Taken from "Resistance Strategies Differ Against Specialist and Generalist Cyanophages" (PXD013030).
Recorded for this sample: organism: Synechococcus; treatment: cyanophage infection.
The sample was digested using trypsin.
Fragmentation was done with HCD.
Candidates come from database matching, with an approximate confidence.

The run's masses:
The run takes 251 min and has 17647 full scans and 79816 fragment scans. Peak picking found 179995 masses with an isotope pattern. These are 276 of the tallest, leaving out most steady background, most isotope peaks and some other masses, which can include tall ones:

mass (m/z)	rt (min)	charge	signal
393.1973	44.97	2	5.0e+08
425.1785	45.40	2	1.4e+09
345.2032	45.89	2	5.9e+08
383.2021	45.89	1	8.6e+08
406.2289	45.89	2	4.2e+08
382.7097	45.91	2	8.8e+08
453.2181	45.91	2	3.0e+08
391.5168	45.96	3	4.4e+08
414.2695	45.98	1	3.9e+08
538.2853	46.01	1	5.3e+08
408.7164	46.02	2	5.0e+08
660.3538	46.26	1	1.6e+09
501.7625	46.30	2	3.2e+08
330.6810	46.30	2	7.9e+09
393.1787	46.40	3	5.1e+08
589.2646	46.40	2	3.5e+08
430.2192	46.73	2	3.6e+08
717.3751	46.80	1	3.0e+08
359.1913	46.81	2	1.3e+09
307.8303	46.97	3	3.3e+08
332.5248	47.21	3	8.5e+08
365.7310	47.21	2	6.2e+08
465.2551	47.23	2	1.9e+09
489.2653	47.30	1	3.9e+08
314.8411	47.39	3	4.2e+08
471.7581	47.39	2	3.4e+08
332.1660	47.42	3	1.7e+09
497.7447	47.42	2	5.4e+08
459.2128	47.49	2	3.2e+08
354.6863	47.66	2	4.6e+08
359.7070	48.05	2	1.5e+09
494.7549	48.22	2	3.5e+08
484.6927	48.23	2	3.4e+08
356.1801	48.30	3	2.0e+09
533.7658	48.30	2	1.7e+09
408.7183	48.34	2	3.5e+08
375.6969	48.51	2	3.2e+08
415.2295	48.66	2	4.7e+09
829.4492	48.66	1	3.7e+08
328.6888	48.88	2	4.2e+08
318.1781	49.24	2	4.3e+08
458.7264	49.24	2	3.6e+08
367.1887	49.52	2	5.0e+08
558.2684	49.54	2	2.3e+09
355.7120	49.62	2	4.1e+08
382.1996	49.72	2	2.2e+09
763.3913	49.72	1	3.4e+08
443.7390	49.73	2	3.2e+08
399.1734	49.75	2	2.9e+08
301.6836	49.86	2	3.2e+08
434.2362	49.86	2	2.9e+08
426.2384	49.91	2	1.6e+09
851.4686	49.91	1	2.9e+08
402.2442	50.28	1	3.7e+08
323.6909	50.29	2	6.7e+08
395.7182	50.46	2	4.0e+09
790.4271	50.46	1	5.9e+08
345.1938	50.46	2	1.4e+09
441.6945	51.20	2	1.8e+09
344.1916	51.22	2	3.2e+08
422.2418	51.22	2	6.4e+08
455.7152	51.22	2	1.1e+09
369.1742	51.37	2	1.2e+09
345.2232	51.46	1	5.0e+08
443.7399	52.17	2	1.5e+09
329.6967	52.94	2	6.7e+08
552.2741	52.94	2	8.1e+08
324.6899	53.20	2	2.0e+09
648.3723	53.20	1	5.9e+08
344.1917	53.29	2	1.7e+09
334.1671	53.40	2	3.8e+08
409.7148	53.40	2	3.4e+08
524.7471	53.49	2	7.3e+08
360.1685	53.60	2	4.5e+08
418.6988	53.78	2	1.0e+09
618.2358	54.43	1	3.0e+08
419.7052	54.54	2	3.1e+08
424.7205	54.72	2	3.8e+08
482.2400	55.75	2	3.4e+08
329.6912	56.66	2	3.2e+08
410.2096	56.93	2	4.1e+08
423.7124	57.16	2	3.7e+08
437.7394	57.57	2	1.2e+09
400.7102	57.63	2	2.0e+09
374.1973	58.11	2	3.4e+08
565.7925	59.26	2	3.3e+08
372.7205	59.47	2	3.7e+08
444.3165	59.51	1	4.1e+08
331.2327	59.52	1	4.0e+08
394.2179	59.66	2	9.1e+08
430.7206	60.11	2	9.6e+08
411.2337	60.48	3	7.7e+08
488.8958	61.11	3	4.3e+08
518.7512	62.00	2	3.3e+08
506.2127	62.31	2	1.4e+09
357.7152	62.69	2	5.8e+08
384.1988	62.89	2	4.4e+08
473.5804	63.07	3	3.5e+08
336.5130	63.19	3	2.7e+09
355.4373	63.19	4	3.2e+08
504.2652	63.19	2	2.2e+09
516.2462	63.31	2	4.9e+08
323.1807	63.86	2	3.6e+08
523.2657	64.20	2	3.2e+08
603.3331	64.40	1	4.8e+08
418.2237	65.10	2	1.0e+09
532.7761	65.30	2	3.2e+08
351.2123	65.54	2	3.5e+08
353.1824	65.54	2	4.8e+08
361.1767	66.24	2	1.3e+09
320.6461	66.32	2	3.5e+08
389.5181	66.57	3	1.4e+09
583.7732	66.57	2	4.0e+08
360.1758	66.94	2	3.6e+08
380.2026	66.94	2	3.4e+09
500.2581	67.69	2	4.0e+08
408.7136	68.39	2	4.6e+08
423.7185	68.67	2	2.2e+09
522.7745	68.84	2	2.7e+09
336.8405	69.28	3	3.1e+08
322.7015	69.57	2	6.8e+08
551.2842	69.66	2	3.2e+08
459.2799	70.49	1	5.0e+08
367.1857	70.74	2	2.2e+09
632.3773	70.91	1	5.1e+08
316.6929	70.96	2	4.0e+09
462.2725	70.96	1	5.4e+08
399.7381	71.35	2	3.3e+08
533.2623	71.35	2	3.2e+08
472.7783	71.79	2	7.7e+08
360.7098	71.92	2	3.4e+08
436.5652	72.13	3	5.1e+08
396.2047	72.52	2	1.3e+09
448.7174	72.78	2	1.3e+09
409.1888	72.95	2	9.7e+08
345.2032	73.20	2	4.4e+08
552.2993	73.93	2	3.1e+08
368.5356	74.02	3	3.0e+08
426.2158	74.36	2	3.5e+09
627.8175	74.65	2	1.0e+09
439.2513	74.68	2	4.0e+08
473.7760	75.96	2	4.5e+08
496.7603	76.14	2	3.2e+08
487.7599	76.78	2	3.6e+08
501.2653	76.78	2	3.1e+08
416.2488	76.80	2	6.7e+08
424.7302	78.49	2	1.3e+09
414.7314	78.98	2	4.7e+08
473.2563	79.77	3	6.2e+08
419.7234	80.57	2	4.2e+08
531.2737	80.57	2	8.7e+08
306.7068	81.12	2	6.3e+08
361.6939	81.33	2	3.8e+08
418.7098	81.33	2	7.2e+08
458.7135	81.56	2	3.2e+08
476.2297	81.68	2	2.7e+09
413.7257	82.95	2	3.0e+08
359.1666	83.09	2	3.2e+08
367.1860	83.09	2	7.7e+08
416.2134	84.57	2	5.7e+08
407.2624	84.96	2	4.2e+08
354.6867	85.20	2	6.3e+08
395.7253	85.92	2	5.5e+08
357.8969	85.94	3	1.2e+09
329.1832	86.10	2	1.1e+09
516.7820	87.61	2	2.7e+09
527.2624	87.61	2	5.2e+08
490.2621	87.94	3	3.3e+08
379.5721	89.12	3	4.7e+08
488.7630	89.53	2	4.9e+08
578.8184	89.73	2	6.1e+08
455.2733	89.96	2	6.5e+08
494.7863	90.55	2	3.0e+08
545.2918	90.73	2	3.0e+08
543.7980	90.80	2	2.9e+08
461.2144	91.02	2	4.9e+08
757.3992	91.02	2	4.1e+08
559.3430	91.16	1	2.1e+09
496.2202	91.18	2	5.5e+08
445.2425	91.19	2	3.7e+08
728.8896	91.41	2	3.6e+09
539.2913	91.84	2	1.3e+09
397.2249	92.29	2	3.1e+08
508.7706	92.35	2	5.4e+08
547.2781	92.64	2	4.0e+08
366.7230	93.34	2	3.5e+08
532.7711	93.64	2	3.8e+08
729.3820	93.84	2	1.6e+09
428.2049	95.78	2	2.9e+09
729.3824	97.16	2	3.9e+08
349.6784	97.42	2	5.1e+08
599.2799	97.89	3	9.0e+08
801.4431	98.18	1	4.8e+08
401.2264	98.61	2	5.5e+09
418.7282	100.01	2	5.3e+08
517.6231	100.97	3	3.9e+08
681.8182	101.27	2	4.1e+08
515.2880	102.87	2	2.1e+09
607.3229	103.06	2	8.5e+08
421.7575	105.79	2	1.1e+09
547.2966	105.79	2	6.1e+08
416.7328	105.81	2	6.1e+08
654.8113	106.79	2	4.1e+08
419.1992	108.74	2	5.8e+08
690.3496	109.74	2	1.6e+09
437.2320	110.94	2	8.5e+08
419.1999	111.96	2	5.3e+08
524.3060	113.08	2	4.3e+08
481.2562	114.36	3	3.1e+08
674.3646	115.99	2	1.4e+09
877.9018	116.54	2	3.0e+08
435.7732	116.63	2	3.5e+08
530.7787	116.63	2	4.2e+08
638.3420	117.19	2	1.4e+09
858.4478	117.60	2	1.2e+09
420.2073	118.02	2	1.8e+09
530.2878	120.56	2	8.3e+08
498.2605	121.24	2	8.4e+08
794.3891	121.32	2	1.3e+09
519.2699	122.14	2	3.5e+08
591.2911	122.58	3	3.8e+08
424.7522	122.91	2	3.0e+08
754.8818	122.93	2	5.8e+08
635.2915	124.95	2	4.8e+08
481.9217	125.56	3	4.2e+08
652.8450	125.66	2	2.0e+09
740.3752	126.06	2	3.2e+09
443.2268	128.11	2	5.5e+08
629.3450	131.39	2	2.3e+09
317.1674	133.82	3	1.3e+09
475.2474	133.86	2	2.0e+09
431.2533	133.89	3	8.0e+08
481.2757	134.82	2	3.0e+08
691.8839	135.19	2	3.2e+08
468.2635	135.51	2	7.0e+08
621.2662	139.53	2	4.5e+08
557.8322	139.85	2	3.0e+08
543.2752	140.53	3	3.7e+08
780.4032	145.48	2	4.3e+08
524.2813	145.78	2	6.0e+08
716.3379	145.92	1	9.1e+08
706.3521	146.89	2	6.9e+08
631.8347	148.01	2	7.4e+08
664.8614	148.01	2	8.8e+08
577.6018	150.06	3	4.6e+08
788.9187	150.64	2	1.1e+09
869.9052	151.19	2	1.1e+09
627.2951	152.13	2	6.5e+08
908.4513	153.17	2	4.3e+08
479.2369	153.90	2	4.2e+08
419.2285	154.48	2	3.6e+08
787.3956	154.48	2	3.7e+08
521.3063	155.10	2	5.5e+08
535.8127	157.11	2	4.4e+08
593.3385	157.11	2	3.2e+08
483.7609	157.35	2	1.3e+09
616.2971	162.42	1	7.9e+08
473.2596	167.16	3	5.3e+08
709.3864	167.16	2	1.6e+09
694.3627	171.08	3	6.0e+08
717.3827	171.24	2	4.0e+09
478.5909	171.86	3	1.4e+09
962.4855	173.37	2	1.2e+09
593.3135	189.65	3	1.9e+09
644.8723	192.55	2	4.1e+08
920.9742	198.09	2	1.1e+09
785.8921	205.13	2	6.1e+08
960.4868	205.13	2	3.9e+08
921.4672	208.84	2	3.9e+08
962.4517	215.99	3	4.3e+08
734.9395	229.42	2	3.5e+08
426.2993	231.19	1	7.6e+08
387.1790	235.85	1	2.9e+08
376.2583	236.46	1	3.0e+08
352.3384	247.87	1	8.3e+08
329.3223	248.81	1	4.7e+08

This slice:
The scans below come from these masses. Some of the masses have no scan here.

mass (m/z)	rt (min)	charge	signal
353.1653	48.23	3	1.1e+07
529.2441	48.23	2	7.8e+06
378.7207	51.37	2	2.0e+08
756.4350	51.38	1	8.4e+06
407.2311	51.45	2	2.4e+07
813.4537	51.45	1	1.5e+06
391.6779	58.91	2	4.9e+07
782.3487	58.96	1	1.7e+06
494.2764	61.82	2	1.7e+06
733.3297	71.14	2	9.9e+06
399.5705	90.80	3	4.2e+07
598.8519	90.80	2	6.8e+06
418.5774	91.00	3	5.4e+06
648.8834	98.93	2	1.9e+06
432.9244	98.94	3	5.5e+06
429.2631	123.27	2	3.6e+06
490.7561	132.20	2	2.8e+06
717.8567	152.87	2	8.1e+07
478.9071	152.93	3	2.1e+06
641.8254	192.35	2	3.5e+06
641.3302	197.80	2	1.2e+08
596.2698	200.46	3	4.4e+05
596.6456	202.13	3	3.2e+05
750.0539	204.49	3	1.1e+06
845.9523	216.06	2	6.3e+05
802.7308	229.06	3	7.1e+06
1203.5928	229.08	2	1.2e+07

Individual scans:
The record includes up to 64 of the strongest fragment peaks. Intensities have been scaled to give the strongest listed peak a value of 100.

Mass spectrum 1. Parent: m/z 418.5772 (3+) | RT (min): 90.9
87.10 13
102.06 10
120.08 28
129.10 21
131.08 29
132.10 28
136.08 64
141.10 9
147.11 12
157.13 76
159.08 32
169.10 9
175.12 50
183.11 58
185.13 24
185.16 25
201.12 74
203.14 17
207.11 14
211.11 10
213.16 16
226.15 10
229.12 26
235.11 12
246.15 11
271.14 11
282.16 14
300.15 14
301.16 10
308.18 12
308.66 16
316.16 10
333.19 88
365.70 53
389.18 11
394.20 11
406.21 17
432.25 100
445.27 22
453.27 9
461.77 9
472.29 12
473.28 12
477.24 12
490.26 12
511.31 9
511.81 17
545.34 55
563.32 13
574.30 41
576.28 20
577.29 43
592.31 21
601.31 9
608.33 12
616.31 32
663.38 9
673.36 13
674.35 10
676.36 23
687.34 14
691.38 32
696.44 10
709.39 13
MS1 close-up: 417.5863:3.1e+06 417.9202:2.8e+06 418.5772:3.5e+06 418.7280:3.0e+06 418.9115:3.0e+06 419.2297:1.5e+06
Top candidate: EPK[Carbamidomethyl]PTVLVSAR
Confidence: tentative
Lower-ranked matches: E[Carbamidomethyl]PKPTVLVSAR (speculative); [Carbamidomethyl]-EPKPTVLVSAR (speculative)
Explained peaks, assuming the first: 175.12 [y1], 246.15 [y2], 333.19 [y3], 432.25 [y4], 545.34 [y5], 709.39 [b6], 316.16 [y3-NH3], 394.20 [b3-H2O], 592.31 [b5-H2O], 691.38 [b6-H2O], 102.06 [a1]

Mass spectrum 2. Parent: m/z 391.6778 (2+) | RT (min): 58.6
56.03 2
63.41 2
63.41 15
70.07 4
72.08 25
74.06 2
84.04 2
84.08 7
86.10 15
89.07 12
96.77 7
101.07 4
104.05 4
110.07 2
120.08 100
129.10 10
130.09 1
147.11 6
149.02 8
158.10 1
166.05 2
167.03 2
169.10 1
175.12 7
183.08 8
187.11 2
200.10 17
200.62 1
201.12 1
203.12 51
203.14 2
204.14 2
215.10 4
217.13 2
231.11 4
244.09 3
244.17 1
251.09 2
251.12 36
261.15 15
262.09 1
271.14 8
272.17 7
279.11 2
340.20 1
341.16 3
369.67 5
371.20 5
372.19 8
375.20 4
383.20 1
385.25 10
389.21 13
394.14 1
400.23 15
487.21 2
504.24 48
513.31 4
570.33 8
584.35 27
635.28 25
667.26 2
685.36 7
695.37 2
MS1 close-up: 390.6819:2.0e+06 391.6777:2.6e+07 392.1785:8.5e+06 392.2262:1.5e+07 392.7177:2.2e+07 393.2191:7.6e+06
Top candidate: FMDQGGK
Confidence: firm
Explained peaks: 147.11 [y1], 204.14 [y2], 261.15 [y3], 389.21 [y4], 504.24 [y5], 635.28 [y6], 279.11 [b2], 394.14 [b3], 129.10 [y1-H2O], 130.09 [y1-NH3], 187.11 [y2-NH3], 371.20 [y4-H2O], 372.19 [y4-NH3], 487.21 [y5-NH3], 251.12 [a2], 244.09 [internal DQ], 84.04 [Q-NH3 immonium], 84.08 [K-NH3 immonium], 101.07 [Q immonium], 104.05 [M immonium], 120.08 [F immonium]

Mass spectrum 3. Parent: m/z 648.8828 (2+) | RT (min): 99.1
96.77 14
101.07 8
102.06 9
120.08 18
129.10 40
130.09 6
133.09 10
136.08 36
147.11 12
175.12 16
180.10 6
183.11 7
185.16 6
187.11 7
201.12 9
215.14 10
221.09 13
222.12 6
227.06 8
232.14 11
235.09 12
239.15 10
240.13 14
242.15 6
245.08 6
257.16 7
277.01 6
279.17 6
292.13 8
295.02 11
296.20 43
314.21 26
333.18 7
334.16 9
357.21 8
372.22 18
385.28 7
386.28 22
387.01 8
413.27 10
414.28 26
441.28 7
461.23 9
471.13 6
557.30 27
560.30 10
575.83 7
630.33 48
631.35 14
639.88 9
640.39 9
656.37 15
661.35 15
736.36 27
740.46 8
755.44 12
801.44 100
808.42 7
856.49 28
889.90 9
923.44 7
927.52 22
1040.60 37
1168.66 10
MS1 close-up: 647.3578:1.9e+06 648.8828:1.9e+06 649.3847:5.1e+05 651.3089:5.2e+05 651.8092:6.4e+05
Top candidate: KQLATVVPVEGR
Confidence: firm
Explained peaks: 175.12 [y1], 232.14 [y2], 557.30 [y5], 656.37 [y6], 755.44 [y7], 856.49 [y8], 927.52 [y9], 1040.60 [y10], 1168.66 [y11], 257.16 [b2], 441.28 [b4], 740.46 [b7], 575.83 [y11-H2O^2+], 239.15 [b2-H2O], 240.13 [b2-NH3], 639.88 [precursor-H2O^2+], 296.20 [internal VVP], 101.07 [Q immonium], 102.06 [E immonium], 640.39 [precursor-H2O^2+ isotope]

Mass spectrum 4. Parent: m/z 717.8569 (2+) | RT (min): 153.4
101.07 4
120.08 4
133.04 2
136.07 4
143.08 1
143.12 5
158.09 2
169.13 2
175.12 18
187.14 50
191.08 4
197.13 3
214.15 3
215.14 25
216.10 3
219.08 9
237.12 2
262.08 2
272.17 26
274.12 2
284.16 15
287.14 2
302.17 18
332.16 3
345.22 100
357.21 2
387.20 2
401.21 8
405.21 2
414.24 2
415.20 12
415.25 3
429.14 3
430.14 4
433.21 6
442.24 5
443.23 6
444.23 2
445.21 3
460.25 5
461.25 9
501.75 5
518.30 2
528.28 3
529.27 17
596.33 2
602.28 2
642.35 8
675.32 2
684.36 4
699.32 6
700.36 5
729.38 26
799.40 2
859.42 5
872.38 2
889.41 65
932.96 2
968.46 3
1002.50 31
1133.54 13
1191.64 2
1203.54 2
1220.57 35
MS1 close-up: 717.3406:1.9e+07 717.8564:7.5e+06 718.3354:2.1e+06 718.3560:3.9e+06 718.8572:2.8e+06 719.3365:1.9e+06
Top candidate: TLSMIC[Carbamidomethyl]SIQEPR
Confidence: firm
Explained peaks: 175.12 [y1], 272.17 [y2], 401.21 [y3], 529.27 [y4], 642.35 [y5], 729.38 [y6], 889.41 [y7], 445.21 [y7^2+], 1002.50 [y8], 501.75 [y8^2+], 1133.54 [y9], 1220.57 [y10], 215.14 [b2], 302.17 [b3], 433.21 [b4], 158.09 [y1-NH3], 872.38 [y7-NH3], 1203.54 [y10-NH3], 602.28 [y10-NH3^2+], 197.13 [b2-H2O], 284.16 [b3-H2O], 415.20 [b4-H2O], 528.28 [b5-H2O], 187.14 [a2], 405.21 [a4], 191.08 [internal SM-CO], 219.08 [internal SM], 274.12 [internal IC[Carbamidomethyl]], 332.16 [internal LSM], 101.07 [Q immonium], 133.04 [C(cam) immonium]

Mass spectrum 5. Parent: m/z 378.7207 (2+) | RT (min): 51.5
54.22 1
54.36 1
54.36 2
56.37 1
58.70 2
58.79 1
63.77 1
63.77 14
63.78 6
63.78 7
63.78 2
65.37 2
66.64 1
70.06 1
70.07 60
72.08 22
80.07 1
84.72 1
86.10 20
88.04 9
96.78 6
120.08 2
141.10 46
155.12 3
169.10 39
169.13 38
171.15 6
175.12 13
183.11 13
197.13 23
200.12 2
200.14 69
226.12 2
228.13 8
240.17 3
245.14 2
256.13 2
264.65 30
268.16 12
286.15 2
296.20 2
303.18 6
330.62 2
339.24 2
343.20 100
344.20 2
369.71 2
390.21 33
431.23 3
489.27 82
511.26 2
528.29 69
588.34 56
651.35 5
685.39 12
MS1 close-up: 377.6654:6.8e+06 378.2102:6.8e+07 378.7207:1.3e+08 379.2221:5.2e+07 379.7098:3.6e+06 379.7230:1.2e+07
Top candidate: APVVSQR
Confidence: firm
Explained peaks: 175.12 [y1], 303.18 [y2], 390.21 [y3], 489.27 [y4], 245.14 [y4^2+], 588.34 [y5], 685.39 [y6], 343.20 [y6^2+], 169.10 [b2], 268.16 [b3], 286.15 [y2-NH3], 141.10 [a2], 240.17 [a3], 369.71 [precursor-H2O^2+], 169.13 [internal PV-CO], 197.13 [internal PV], 296.20 [internal PVV], 70.07 [P immonium], 72.08 [V immonium]

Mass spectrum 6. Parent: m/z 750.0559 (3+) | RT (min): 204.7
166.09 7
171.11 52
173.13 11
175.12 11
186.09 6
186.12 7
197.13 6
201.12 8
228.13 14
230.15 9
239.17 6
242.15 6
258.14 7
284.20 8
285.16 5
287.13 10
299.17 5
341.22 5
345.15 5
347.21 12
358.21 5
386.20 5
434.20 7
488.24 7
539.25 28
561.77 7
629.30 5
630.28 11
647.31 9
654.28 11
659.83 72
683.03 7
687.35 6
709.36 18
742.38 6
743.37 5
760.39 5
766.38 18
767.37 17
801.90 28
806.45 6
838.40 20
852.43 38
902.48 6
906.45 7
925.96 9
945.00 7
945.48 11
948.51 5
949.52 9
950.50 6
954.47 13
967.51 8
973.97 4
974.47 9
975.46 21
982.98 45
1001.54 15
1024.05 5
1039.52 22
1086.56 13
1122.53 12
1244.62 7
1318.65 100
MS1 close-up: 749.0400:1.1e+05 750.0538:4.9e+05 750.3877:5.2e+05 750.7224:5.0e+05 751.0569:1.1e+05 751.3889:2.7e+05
Top candidate: AVLGGFTANVPVFHAIDGSGYR
Confidence: firm
Explained peaks: 175.12 [y1], 539.25 [y5], 654.28 [y6], 767.37 [y7], 838.40 [y8], 975.46 [y9], 488.24 [y9^2+], 1122.53 [y10], 561.77 [y10^2+], 1318.65 [y12], 659.83 [y12^2+], 709.36 [y13^2+], 766.38 [y14^2+], 801.90 [y15^2+], 852.43 [y16^2+], 925.96 [y17^2+], 954.47 [y18^2+], 982.98 [y19^2+], 1039.52 [y20^2+], 171.11 [b2], 284.20 [b3], 341.22 [b4], 973.97 [y19-H2O^2+], 974.47 [y19-NH3^2+], 186.09 [internal AN], 197.13 [internal VP], 228.13 [internal LGG], 285.16 [internal ANV], 287.13 [internal TAN], 386.20 [internal TANV], 434.20 [internal FTAN]

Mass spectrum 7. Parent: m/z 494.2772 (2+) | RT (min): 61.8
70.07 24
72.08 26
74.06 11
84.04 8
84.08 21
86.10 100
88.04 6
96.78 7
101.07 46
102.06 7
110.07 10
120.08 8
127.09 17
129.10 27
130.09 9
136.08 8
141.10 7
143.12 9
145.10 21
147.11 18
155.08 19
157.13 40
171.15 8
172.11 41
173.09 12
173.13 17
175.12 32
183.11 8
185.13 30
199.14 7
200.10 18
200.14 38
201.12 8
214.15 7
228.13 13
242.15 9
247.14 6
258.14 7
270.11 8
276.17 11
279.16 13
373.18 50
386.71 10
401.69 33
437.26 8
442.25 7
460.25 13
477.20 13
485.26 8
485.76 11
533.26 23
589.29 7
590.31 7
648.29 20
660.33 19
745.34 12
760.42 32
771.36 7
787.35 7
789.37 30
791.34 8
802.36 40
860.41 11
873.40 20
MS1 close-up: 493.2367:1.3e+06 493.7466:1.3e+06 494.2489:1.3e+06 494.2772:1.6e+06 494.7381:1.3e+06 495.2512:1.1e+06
Top candidate: NLGLKGEEK
Confidence: fair
Explained peaks: 147.11 [y1], 590.31 [y5], 760.42 [y7], 437.26 [y8^2+], 228.13 [b2], 129.10 [y1-H2O], 130.09 [y1-NH3], 258.14 [y2-H2O], 200.14 [a2], 485.26 [precursor-H2O^2+], 485.76 [precursor-NH3^2+], 84.04 [E-H2O immonium], 84.08 [K-NH3 immonium], 86.10 [L/I immonium], 102.06 [E immonium]

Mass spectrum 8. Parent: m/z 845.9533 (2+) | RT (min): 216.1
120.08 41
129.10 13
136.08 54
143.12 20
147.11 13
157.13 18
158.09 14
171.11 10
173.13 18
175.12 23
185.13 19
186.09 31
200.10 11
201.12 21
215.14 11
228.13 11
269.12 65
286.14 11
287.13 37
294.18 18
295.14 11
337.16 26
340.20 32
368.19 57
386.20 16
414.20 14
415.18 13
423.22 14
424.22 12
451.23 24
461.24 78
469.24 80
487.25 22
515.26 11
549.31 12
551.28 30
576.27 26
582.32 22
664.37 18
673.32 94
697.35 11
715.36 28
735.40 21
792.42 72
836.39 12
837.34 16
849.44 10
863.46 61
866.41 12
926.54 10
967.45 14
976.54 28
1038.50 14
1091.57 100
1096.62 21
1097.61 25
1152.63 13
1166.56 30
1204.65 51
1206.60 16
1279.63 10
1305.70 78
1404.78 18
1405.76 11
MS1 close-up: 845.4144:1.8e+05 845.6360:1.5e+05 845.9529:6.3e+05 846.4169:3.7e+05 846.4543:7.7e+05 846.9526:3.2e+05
Top candidate: [Carbamidomethyl]-AGTVTIDLAGAIQEFK
Confidence: fair
Explained peaks: 147.11 [y1], 294.18 [y2], 423.22 [y3], 551.28 [y4], 664.37 [y5], 735.40 [y6], 792.42 [y7], 863.46 [y8], 976.54 [y9], 1091.57 [y10], 1204.65 [y11], 1305.70 [y12], 1404.78 [y13], 186.09 [b2], 287.13 [b3], 386.20 [b4], 487.25 [b5], 715.36 [b7], 129.10 [y1-H2O], 269.12 [b3-H2O], 368.19 [b4-H2O], 469.24 [b5-H2O], 582.32 [b6-H2O], 697.35 [b7-H2O], 158.09 [a2], 157.13 [internal LA-CO], 173.13 [internal TV-CO], 185.13 [internal LA], 200.10 [internal AGA], 201.12 [internal TV], 215.14 [internal TI], 120.08 [F immonium]

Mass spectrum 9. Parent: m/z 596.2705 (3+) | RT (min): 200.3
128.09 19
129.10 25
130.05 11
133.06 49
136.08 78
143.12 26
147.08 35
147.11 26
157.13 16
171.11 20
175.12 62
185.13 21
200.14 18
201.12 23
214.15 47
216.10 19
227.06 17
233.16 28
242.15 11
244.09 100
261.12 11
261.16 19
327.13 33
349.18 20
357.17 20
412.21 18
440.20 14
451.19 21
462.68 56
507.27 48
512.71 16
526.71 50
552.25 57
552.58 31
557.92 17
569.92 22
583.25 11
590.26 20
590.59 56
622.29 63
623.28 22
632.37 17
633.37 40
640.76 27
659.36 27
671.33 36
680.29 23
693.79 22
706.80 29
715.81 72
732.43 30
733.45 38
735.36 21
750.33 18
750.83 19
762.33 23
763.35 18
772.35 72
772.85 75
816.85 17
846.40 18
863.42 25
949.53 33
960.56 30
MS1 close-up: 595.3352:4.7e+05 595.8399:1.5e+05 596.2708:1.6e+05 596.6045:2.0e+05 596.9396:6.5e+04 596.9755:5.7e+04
Top candidate: DQIATEIDQIDQFGR with a calcium ion in place of two protons (+37.947 Da); the site is not settled
Confidence: good
Explained peaks: 175.12 [y1], 507.27 [y4], 622.29 [y5], 735.36 [y6], 863.42 [y7], 680.29 [y11^2+], 715.81 [y12^2+], 772.35 [y13^2+], 557.92 [y14^3+], 244.09 [b2], 357.17 [b3], 846.40 [y7-NH3], 706.80 [y12-H2O^2+], 763.35 [y13-H2O^2+], 227.06 [b2-NH3], 216.10 [a2], 590.26 [precursor-H2O^3+], 590.59 [precursor-NH3^3+], 772.85 [y13^2+ isotope]

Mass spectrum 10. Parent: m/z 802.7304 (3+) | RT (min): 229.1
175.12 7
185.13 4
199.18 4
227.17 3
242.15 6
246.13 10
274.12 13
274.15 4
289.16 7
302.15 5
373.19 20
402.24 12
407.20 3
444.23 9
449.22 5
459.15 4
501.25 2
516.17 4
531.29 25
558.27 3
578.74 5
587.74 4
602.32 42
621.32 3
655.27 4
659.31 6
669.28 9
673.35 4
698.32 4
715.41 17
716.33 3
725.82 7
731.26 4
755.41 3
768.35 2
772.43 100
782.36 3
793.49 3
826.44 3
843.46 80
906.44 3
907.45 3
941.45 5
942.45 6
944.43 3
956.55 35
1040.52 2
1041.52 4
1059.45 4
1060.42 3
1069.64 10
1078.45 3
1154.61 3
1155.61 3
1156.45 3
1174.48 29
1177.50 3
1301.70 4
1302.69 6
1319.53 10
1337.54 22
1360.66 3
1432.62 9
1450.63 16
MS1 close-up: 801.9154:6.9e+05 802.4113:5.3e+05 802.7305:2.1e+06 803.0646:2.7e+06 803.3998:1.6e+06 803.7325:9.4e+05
Top candidate: C[Carbamidomethyl]LVAGGTGPMDDYLIAGLAEINR
Confidence: firm
Explained peaks: 175.12 [y1], 289.16 [y2], 402.24 [y3], 531.29 [y4], 602.32 [y5], 715.41 [y6], 772.43 [y7], 843.46 [y8], 956.55 [y9], 1069.64 [y10], 274.12 [b2], 373.19 [b3], 444.23 [b4], 501.25 [b5], 558.27 [b6], 659.31 [b7], 944.43 [b10], 1059.45 [b11], 1174.48 [b12], 1337.54 [b13], 1450.63 [b14], 755.41 [y7-NH3], 826.44 [y8-NH3], 698.32 [b8-H2O], 1319.53 [b13-H2O], 1432.62 [b14-H2O], 246.13 [a2], 185.13 [internal IA], 199.18 [internal LI-CO], 227.17 [internal LI], 242.15 [internal IAG], 459.15 [internal PMDD]

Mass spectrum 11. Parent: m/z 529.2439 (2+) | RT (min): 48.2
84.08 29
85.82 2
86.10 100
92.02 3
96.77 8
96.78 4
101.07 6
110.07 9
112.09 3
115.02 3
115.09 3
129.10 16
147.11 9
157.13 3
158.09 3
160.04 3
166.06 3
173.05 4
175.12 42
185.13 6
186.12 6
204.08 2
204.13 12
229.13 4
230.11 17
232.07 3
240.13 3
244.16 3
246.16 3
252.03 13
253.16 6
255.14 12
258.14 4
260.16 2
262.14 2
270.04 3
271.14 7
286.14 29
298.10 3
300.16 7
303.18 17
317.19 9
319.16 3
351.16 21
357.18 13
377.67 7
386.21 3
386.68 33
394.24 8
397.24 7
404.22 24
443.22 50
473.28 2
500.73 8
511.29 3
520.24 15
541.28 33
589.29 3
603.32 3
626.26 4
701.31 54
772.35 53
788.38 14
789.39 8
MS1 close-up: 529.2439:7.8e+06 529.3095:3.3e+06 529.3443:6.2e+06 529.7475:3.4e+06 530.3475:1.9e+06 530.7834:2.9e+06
Top candidate: GDIAC[Carbamidomethyl]HTGAR
Confidence: firm
Explained peaks: 175.12 [y1], 246.16 [y2], 303.18 [y3], 404.22 [y4], 541.28 [y5], 271.14 [y5^2+], 701.31 [y6], 351.16 [y6^2+], 772.35 [y7], 386.68 [y7^2+], 443.22 [y8^2+], 500.73 [y9^2+], 173.05 [b2], 286.14 [b3], 357.18 [b4], 158.09 [y1-NH3], 229.13 [y2-NH3], 386.21 [y4-H2O], 262.14 [y5-H2O^2+], 377.67 [y7-H2O^2+], 258.14 [a3], 520.24 [precursor-H2O^2+], 157.13 [internal IA-CO], 185.13 [internal IA], 204.08 [internal AC[Carbamidomethyl]-CO], 230.11 [internal TGA], 232.07 [internal AC[Carbamidomethyl]], 298.10 [internal C[Carbamidomethyl]H], 86.10 [L/I immonium], 110.07 [H immonium], 112.09 [R-NH3 immonium]

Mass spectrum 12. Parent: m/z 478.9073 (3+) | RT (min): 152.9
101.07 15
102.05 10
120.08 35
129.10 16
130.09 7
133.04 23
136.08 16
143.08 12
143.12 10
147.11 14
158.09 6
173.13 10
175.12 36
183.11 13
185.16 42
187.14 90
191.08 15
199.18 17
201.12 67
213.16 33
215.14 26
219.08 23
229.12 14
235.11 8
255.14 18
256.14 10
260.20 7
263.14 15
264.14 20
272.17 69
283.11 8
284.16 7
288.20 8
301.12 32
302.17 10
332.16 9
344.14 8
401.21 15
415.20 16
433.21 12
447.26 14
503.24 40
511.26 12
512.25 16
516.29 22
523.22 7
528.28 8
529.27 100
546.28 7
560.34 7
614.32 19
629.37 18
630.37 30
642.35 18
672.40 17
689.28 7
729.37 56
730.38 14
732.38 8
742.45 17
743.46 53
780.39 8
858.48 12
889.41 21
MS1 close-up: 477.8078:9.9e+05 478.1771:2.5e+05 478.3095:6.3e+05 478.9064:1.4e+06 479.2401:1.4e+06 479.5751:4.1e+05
The same neutral mass as scan 4, at another charge. The peaks in common include scan 4's b3, b4, y1, y2, y3, y4, y5 and y7.
Top candidate: TLSMIC[Carbamidomethyl]SIQEPR
Confidence: firm
Explained peaks: 175.12 [y1], 272.17 [y2], 401.21 [y3], 529.27 [y4], 642.35 [y5], 889.41 [y7], 215.14 [b2], 302.17 [b3], 433.21 [b4], 158.09 [y1-NH3], 255.14 [y2-NH3], 511.26 [y4-H2O], 512.25 [y4-NH3], 256.14 [y4-H2O^2+], 284.16 [b3-H2O], 415.20 [b4-H2O], 528.28 [b5-H2O], 187.14 [a2], 332.16 [internal LSM], 101.07 [Q immonium], 102.05 [E immonium], 133.04 [C(cam) immonium]

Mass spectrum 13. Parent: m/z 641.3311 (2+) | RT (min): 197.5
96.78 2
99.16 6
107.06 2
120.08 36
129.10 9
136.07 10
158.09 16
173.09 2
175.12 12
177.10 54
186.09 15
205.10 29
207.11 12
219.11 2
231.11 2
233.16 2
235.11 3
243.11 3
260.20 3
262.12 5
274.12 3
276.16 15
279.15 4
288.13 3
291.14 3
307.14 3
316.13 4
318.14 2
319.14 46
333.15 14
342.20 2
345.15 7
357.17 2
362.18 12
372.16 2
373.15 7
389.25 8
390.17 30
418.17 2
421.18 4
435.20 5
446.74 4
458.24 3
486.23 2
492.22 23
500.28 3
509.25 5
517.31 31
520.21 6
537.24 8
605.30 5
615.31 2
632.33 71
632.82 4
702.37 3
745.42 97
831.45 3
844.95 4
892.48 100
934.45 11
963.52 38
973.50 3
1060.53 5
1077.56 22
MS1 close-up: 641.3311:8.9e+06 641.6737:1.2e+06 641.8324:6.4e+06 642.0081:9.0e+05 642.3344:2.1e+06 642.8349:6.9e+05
Top candidate: GFNAFIDQITR
Confidence: firm
Explained peaks: 175.12 [y1], 276.16 [y2], 389.25 [y3], 517.31 [y4], 632.33 [y5], 745.42 [y6], 892.48 [y7], 446.74 [y7^2+], 963.52 [y8], 1077.56 [y9], 205.10 [b2], 319.14 [b3], 390.17 [b4], 537.24 [b5], 158.09 [y1-NH3], 500.28 [y4-NH3], 615.31 [y5-NH3], 1060.53 [y9-NH3], 372.16 [b4-H2O], 373.15 [b4-NH3], 520.21 [b5-NH3], 177.10 [a2], 291.14 [a3], 362.18 [a4], 509.25 [a5], 632.82 [precursor-NH3^2+], 186.09 [internal NA], 219.11 [internal AF], 262.12 [internal FN], 333.15 [internal FNA], 357.17 [internal IDQ], 120.08 [F immonium]

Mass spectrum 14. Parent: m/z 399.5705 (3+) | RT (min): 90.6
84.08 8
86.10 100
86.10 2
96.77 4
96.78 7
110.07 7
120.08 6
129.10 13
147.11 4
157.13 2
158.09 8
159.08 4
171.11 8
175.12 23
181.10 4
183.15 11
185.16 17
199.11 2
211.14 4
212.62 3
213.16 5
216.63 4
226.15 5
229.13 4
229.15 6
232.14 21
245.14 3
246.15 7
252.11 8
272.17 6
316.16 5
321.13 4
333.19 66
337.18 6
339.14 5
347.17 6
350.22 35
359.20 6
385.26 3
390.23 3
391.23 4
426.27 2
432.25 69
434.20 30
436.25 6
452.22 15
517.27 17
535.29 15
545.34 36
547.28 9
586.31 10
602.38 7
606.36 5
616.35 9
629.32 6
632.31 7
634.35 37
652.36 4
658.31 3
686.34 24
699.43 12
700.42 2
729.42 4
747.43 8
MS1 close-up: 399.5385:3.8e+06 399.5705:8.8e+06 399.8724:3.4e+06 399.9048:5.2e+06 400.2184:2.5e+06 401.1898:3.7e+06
Top candidate: EPKPTVLVSAR
Confidence: firm
Explained peaks: 175.12 [y1], 246.15 [y2], 333.19 [y3], 432.25 [y4], 216.63 [y4^2+], 545.34 [y5], 652.36 [b6], 158.09 [y1-NH3], 229.13 [y2-NH3], 316.16 [y3-NH3], 337.18 [b3-H2O], 535.29 [b5-H2O], 634.35 [b6-H2O], 747.43 [b7-H2O], 199.11 [a2], 159.08 [internal SA], 185.16 [internal VL-CO], 213.16 [internal VL], 226.15 [internal PK], 426.27 [internal KPTV], 84.08 [K-NH3 immonium], 86.10 [L/I immonium]

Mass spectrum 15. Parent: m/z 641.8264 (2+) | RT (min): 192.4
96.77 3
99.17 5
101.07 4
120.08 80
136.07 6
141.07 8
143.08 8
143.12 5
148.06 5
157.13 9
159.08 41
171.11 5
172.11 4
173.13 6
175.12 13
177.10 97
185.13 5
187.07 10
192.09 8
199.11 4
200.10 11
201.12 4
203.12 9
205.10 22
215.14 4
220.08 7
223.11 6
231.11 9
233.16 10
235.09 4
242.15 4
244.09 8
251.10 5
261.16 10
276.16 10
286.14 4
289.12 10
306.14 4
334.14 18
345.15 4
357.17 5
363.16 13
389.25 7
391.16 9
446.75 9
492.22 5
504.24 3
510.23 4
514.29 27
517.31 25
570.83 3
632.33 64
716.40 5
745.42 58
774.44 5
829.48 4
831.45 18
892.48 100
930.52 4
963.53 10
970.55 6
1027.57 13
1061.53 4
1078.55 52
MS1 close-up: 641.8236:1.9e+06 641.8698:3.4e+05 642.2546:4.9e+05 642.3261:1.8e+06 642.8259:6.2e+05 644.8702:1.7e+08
Compared with scan 13, this peptide measures about 0.99 Da heavier. The peaks in common include that scan's y2, y3, y4, y5, y6, y7, y7^2+ and y8. Shifted by that mass: that scan's b4 to 391.16, y9 to 1078.55.
Top candidate: GFN[Deamidated]AFIDQITR
Confidence: firm
Explained peaks: 175.12 [y1], 276.16 [y2], 389.25 [y3], 517.31 [y4], 632.33 [y5], 745.42 [y6], 892.48 [y7], 446.75 [y7^2+], 963.53 [y8], 1078.55 [y9], 205.10 [b2], 391.16 [b4], 1061.53 [y9-NH3], 177.10 [a2], 363.16 [a4], 159.08 [internal N[Deamidated]A-CO], 187.07 [internal N[Deamidated]A], 215.14 [internal IT], 233.16 [internal FI-CO], 242.15 [internal QI], 244.09 [internal DQ], 261.16 [internal FI], 334.14 [internal FN[Deamidated]A], 357.17 [internal IDQ], 504.24 [internal FIDQ], 101.07 [Q immonium], 120.08 [F immonium]

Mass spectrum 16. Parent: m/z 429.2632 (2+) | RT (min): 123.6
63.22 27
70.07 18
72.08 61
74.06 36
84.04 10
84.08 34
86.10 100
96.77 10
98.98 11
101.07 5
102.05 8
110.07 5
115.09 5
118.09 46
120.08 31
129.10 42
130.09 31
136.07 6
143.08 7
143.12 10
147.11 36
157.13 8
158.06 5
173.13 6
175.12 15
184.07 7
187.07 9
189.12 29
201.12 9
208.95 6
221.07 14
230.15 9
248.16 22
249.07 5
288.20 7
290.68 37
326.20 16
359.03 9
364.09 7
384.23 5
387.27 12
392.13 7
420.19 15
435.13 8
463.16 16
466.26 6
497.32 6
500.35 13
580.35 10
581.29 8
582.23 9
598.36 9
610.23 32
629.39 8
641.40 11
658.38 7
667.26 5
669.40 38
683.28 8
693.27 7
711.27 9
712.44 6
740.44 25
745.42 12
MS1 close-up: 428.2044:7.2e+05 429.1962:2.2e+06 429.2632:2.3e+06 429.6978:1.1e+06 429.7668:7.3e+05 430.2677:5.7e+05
Top candidate: RINITAAV
Confidence: good
Explained peaks: 118.09 [y1], 189.12 [y2], 384.23 [b3], 497.32 [b4], 598.36 [b5], 669.40 [b6], 740.44 [b7], 580.35 [b5-H2O], 290.68 [b5-H2O^2+], 326.20 [b6-H2O^2+], 641.40 [a6], 712.44 [a7], 72.08 [V immonium], 74.06 [T immonium], 86.10 [L/I immonium]

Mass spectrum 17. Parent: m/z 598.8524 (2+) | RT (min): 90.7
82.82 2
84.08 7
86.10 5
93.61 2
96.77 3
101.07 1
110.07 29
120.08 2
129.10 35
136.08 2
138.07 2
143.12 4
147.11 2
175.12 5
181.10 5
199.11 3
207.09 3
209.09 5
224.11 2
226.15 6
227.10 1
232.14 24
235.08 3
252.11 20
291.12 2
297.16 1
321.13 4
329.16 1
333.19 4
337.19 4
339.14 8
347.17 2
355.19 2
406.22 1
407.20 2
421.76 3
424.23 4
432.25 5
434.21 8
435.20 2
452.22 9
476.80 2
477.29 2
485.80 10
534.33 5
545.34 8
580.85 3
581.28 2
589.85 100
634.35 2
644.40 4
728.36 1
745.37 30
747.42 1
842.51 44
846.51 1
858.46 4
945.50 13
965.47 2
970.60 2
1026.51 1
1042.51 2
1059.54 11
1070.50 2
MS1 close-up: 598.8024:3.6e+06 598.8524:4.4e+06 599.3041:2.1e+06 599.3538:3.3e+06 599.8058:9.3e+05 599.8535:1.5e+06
Same neutral mass as scan 14, in a different charge state and at about the same time. Recurring here: that scan's y1, y3, y4 and y5.
Top candidate: EPKPTVLVSAR
Confidence: firm
Explained peaks: 175.12 [y1], 333.19 [y3], 432.25 [y4], 545.34 [y5], 644.40 [y6], 842.51 [y8], 421.76 [y8^2+], 970.60 [y9], 485.80 [y9^2+], 534.33 [y10^2+], 227.10 [b2], 355.19 [b3], 476.80 [y9-H2O^2+], 477.29 [y9-NH3^2+], 209.09 [b2-H2O], 337.19 [b3-H2O], 634.35 [b6-H2O], 846.51 [b8-H2O], 199.11 [a2], 589.85 [precursor-H2O^2+], 226.15 [internal PK], 84.08 [K-NH3 immonium], 86.10 [L/I immonium]

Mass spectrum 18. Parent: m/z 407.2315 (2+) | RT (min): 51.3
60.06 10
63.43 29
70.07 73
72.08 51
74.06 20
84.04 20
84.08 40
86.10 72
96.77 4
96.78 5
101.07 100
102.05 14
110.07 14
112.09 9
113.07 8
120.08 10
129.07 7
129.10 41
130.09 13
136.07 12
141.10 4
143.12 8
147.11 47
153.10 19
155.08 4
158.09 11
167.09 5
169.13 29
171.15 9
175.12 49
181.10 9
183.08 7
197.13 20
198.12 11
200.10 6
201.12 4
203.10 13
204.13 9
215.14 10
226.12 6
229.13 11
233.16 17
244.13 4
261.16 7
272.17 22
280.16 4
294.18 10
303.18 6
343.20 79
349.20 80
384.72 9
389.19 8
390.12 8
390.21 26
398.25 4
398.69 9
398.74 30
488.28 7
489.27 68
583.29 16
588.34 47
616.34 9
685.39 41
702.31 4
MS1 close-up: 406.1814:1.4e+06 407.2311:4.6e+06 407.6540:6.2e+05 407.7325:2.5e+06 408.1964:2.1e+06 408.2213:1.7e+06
Against scan 5, this peptide measures about 57.02 Da heavier. Shared peaks include that scan's y1, y2, y3, y4, y5, y6 and y6^2+. Moved by the same mass: that scan's b2 to 226.12.
Top candidate: [Carbamidomethyl]-APVVSQR
Confidence: good
Explained peaks: 175.12 [y1], 303.18 [y2], 390.21 [y3], 489.27 [y4], 588.34 [y5], 685.39 [y6], 343.20 [y6^2+], 129.07 [b1], 226.12 [b2], 158.09 [y1-NH3], 101.07 [a1], 198.12 [a2], 169.13 [internal PV-CO], 197.13 [internal PV], 70.07 [P immonium], 72.08 [V immonium], 84.04 [Q-NH3 immonium], 112.09 [R-NH3 immonium]

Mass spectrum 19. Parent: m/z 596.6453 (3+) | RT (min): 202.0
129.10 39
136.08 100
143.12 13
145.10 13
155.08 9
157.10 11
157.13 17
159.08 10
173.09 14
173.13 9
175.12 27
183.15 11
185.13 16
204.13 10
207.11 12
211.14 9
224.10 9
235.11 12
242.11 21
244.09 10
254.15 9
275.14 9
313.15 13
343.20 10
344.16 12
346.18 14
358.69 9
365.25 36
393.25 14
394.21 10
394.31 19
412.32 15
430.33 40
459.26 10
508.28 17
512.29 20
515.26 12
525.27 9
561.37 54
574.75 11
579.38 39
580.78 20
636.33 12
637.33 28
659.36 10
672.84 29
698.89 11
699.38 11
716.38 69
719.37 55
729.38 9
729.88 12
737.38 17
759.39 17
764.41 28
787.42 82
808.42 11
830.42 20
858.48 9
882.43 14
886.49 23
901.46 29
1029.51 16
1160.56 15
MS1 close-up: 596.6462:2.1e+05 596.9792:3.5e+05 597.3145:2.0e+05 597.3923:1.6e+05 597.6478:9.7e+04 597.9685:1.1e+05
Top candidate: ATSALALMQAAYHLGNR
Confidence: firm
Explained peaks: 175.12 [y1], 346.18 [y3], 459.26 [y4], 759.39 [y6], 830.42 [y7], 901.46 [y8], 1029.51 [y9], 515.26 [y9^2+], 1160.56 [y10], 580.78 [y10^2+], 637.33 [y11^2+], 672.84 [y12^2+], 729.38 [y13^2+], 808.42 [y15^2+], 173.09 [b2], 155.08 [b2-H2O], 242.11 [b3-H2O], 313.15 [b4-H2O], 145.10 [a2], 343.20 [internal SALA], 136.08 [Y immonium], 729.88 [y13^2+ isotope]

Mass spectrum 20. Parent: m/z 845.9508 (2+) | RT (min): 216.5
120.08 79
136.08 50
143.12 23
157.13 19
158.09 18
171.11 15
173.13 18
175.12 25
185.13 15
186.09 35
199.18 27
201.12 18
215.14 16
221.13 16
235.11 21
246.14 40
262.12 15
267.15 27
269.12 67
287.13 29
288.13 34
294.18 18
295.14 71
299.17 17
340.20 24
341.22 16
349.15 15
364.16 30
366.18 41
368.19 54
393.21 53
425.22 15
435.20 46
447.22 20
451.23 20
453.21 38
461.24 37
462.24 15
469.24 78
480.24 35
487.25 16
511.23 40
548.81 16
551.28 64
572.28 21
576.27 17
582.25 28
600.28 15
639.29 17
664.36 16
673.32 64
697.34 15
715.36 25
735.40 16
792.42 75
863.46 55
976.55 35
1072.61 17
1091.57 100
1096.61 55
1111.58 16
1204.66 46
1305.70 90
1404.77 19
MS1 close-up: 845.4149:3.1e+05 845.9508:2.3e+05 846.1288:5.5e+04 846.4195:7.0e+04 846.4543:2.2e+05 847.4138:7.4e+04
Top candidate: [Carbamidomethyl]-AGTVTIDLAGAIQEFK
Confidence: fair
Explained peaks: 294.18 [y2], 551.28 [y4], 664.36 [y5], 735.40 [y6], 792.42 [y7], 863.46 [y8], 976.55 [y9], 1091.57 [y10], 1204.66 [y11], 1305.70 [y12], 1404.77 [y13], 186.09 [b2], 287.13 [b3], 487.25 [b5], 715.36 [b7], 269.12 [b3-H2O], 368.19 [b4-H2O], 469.24 [b5-H2O], 697.34 [b7-H2O], 158.09 [a2], 157.13 [internal LA-CO], 173.13 [internal TV-CO], 185.13 [internal LA], 201.12 [internal TV], 215.14 [internal TI], 120.08 [F immonium]

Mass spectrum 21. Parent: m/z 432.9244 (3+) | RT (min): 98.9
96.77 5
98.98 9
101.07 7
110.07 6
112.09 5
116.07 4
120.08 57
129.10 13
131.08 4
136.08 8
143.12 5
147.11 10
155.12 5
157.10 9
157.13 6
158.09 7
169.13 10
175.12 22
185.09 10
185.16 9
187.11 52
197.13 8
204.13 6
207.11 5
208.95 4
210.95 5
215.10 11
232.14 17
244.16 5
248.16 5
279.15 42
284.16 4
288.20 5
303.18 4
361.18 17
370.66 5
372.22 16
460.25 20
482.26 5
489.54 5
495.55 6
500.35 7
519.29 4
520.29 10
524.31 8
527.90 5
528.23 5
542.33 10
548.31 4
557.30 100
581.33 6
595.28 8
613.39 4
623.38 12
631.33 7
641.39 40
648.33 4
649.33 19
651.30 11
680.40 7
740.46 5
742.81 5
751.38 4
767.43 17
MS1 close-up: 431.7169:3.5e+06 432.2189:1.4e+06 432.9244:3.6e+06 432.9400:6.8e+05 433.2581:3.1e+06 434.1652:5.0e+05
Same neutral mass as scan 3, in a different charge state and at about the same time. The peaks in common include that scan's b7, y1, y2 and y5.
Top candidate: KQLATVVPVEGR
Confidence: firm
Explained peaks: 175.12 [y1], 232.14 [y2], 361.18 [y3], 460.25 [y4], 557.30 [y5], 279.15 [y5^2+], 542.33 [b5], 641.39 [b6], 740.46 [b7], 158.09 [y1-NH3], 120.08 [b2-H2O^2+], 524.31 [b5-H2O], 623.38 [b6-H2O], 169.13 [internal VP-CO], 197.13 [internal VP], 101.07 [Q immonium], 112.09 [R-NH3 immonium]

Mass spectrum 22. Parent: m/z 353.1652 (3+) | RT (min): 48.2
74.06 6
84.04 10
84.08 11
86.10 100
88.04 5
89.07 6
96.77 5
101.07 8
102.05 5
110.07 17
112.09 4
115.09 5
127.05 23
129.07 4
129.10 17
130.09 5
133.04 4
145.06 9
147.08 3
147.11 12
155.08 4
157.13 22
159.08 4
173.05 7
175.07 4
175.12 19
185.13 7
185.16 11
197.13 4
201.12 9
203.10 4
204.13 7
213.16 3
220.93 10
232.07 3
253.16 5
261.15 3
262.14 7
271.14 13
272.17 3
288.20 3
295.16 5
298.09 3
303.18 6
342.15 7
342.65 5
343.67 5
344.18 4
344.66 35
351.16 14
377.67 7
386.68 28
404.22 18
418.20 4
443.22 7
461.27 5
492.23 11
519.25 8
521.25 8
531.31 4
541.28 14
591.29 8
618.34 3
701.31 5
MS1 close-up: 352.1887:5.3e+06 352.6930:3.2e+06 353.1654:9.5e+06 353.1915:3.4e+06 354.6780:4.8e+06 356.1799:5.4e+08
The same neutral mass as scan 11, in a different charge state and at about the same time. Recurring here: scan 11's y3, y4, y5, y5^2+, y6, y6^2+, y7^2+ and y8^2+.
Top candidate: GDIAC[Carbamidomethyl]HTGAR
Confidence: firm
Explained peaks: 175.12 [y1], 303.18 [y3], 404.22 [y4], 541.28 [y5], 271.14 [y5^2+], 701.31 [y6], 351.16 [y6^2+], 386.68 [y7^2+], 443.22 [y8^2+], 173.05 [b2], 262.14 [y5-H2O^2+], 342.15 [y6-H2O^2+], 342.65 [y6-NH3^2+], 377.67 [y7-H2O^2+], 145.06 [a2], 101.07 [internal GA-CO], 129.07 [internal GA], 157.13 [internal IA-CO], 159.08 [internal TG], 185.13 [internal IA], 232.07 [internal AC[Carbamidomethyl]], 298.09 [internal C[Carbamidomethyl]H], 74.06 [T immonium], 86.10 [L/I immonium], 88.04 [D immonium], 110.07 [H immonium], 112.09 [R-NH3 immonium], 133.04 [C(cam) immonium]

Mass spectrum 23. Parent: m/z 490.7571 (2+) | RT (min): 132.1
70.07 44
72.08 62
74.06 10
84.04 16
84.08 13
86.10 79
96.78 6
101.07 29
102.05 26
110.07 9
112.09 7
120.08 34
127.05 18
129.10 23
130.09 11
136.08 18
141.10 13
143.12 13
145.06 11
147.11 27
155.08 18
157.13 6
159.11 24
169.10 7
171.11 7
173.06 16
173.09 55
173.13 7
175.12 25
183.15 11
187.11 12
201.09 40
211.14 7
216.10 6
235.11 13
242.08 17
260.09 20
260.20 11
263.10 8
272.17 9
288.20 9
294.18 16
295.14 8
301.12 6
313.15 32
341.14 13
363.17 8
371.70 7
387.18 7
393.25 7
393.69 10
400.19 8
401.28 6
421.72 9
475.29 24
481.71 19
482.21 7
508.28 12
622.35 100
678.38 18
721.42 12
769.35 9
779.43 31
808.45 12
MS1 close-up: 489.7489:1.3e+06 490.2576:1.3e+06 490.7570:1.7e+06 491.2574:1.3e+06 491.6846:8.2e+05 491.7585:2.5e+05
Top candidate: GDSVFSQLK
Confidence: firm
Explained peaks: 147.11 [y1], 260.20 [y2], 475.29 [y4], 622.35 [y5], 721.42 [y6], 808.45 [y7], 173.06 [b2], 260.09 [b3], 129.10 [y1-H2O], 130.09 [y1-NH3], 242.08 [b3-H2O], 341.14 [b4-H2O], 145.06 [a2], 363.17 [internal FSQ], 72.08 [V immonium], 84.04 [Q-NH3 immonium], 84.08 [K-NH3 immonium], 86.10 [L/I immonium], 101.07 [Q immonium], 120.08 [F immonium]

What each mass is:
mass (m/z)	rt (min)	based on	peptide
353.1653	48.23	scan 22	GDIAC[Carbamidomethyl]HTGAR
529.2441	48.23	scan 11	GDIAC[Carbamidomethyl]HTGAR
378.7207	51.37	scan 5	APVVSQR
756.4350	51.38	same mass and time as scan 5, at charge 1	APVVSQR
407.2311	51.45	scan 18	[Carbamidomethyl]-APVVSQR
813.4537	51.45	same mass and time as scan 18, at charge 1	[Carbamidomethyl]-APVVSQR
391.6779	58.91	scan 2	FMDQGGK
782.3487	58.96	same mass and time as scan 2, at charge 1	FMDQGGK
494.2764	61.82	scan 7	NLGLKGEEK (uncertain)
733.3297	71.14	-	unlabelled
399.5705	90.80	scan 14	EPKPTVLVSAR
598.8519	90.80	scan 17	EPKPTVLVSAR
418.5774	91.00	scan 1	EPK[Carbamidomethyl]PTVLVSAR (uncertain)
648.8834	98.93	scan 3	KQLATVVPVEGR
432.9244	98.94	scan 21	KQLATVVPVEGR
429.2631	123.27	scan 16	RINITAAV
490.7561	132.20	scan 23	GDSVFSQLK
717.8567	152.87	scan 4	TLSMIC[Carbamidomethyl]SIQEPR
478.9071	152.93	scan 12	TLSMIC[Carbamidomethyl]SIQEPR
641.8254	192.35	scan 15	GFN[Deamidated]AFIDQITR
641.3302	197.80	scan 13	GFNAFIDQITR
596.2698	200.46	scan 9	DQIATEIDQIDQFGR, carrying a calcium ion in place of two protons (+37.947 Da) at an undetermined site
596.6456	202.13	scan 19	ATSALALMQAAYHLGNR
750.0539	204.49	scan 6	AVLGGFTANVPVFHAIDGSGYR
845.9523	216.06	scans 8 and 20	[Carbamidomethyl]-AGTVTIDLAGAIQEFK (uncertain)
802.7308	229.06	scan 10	C[Carbamidomethyl]LVAGGTGPMDDYLIAGLAEINR
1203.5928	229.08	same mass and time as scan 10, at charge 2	C[Carbamidomethyl]LVAGGTGPMDDYLIAGLAEINR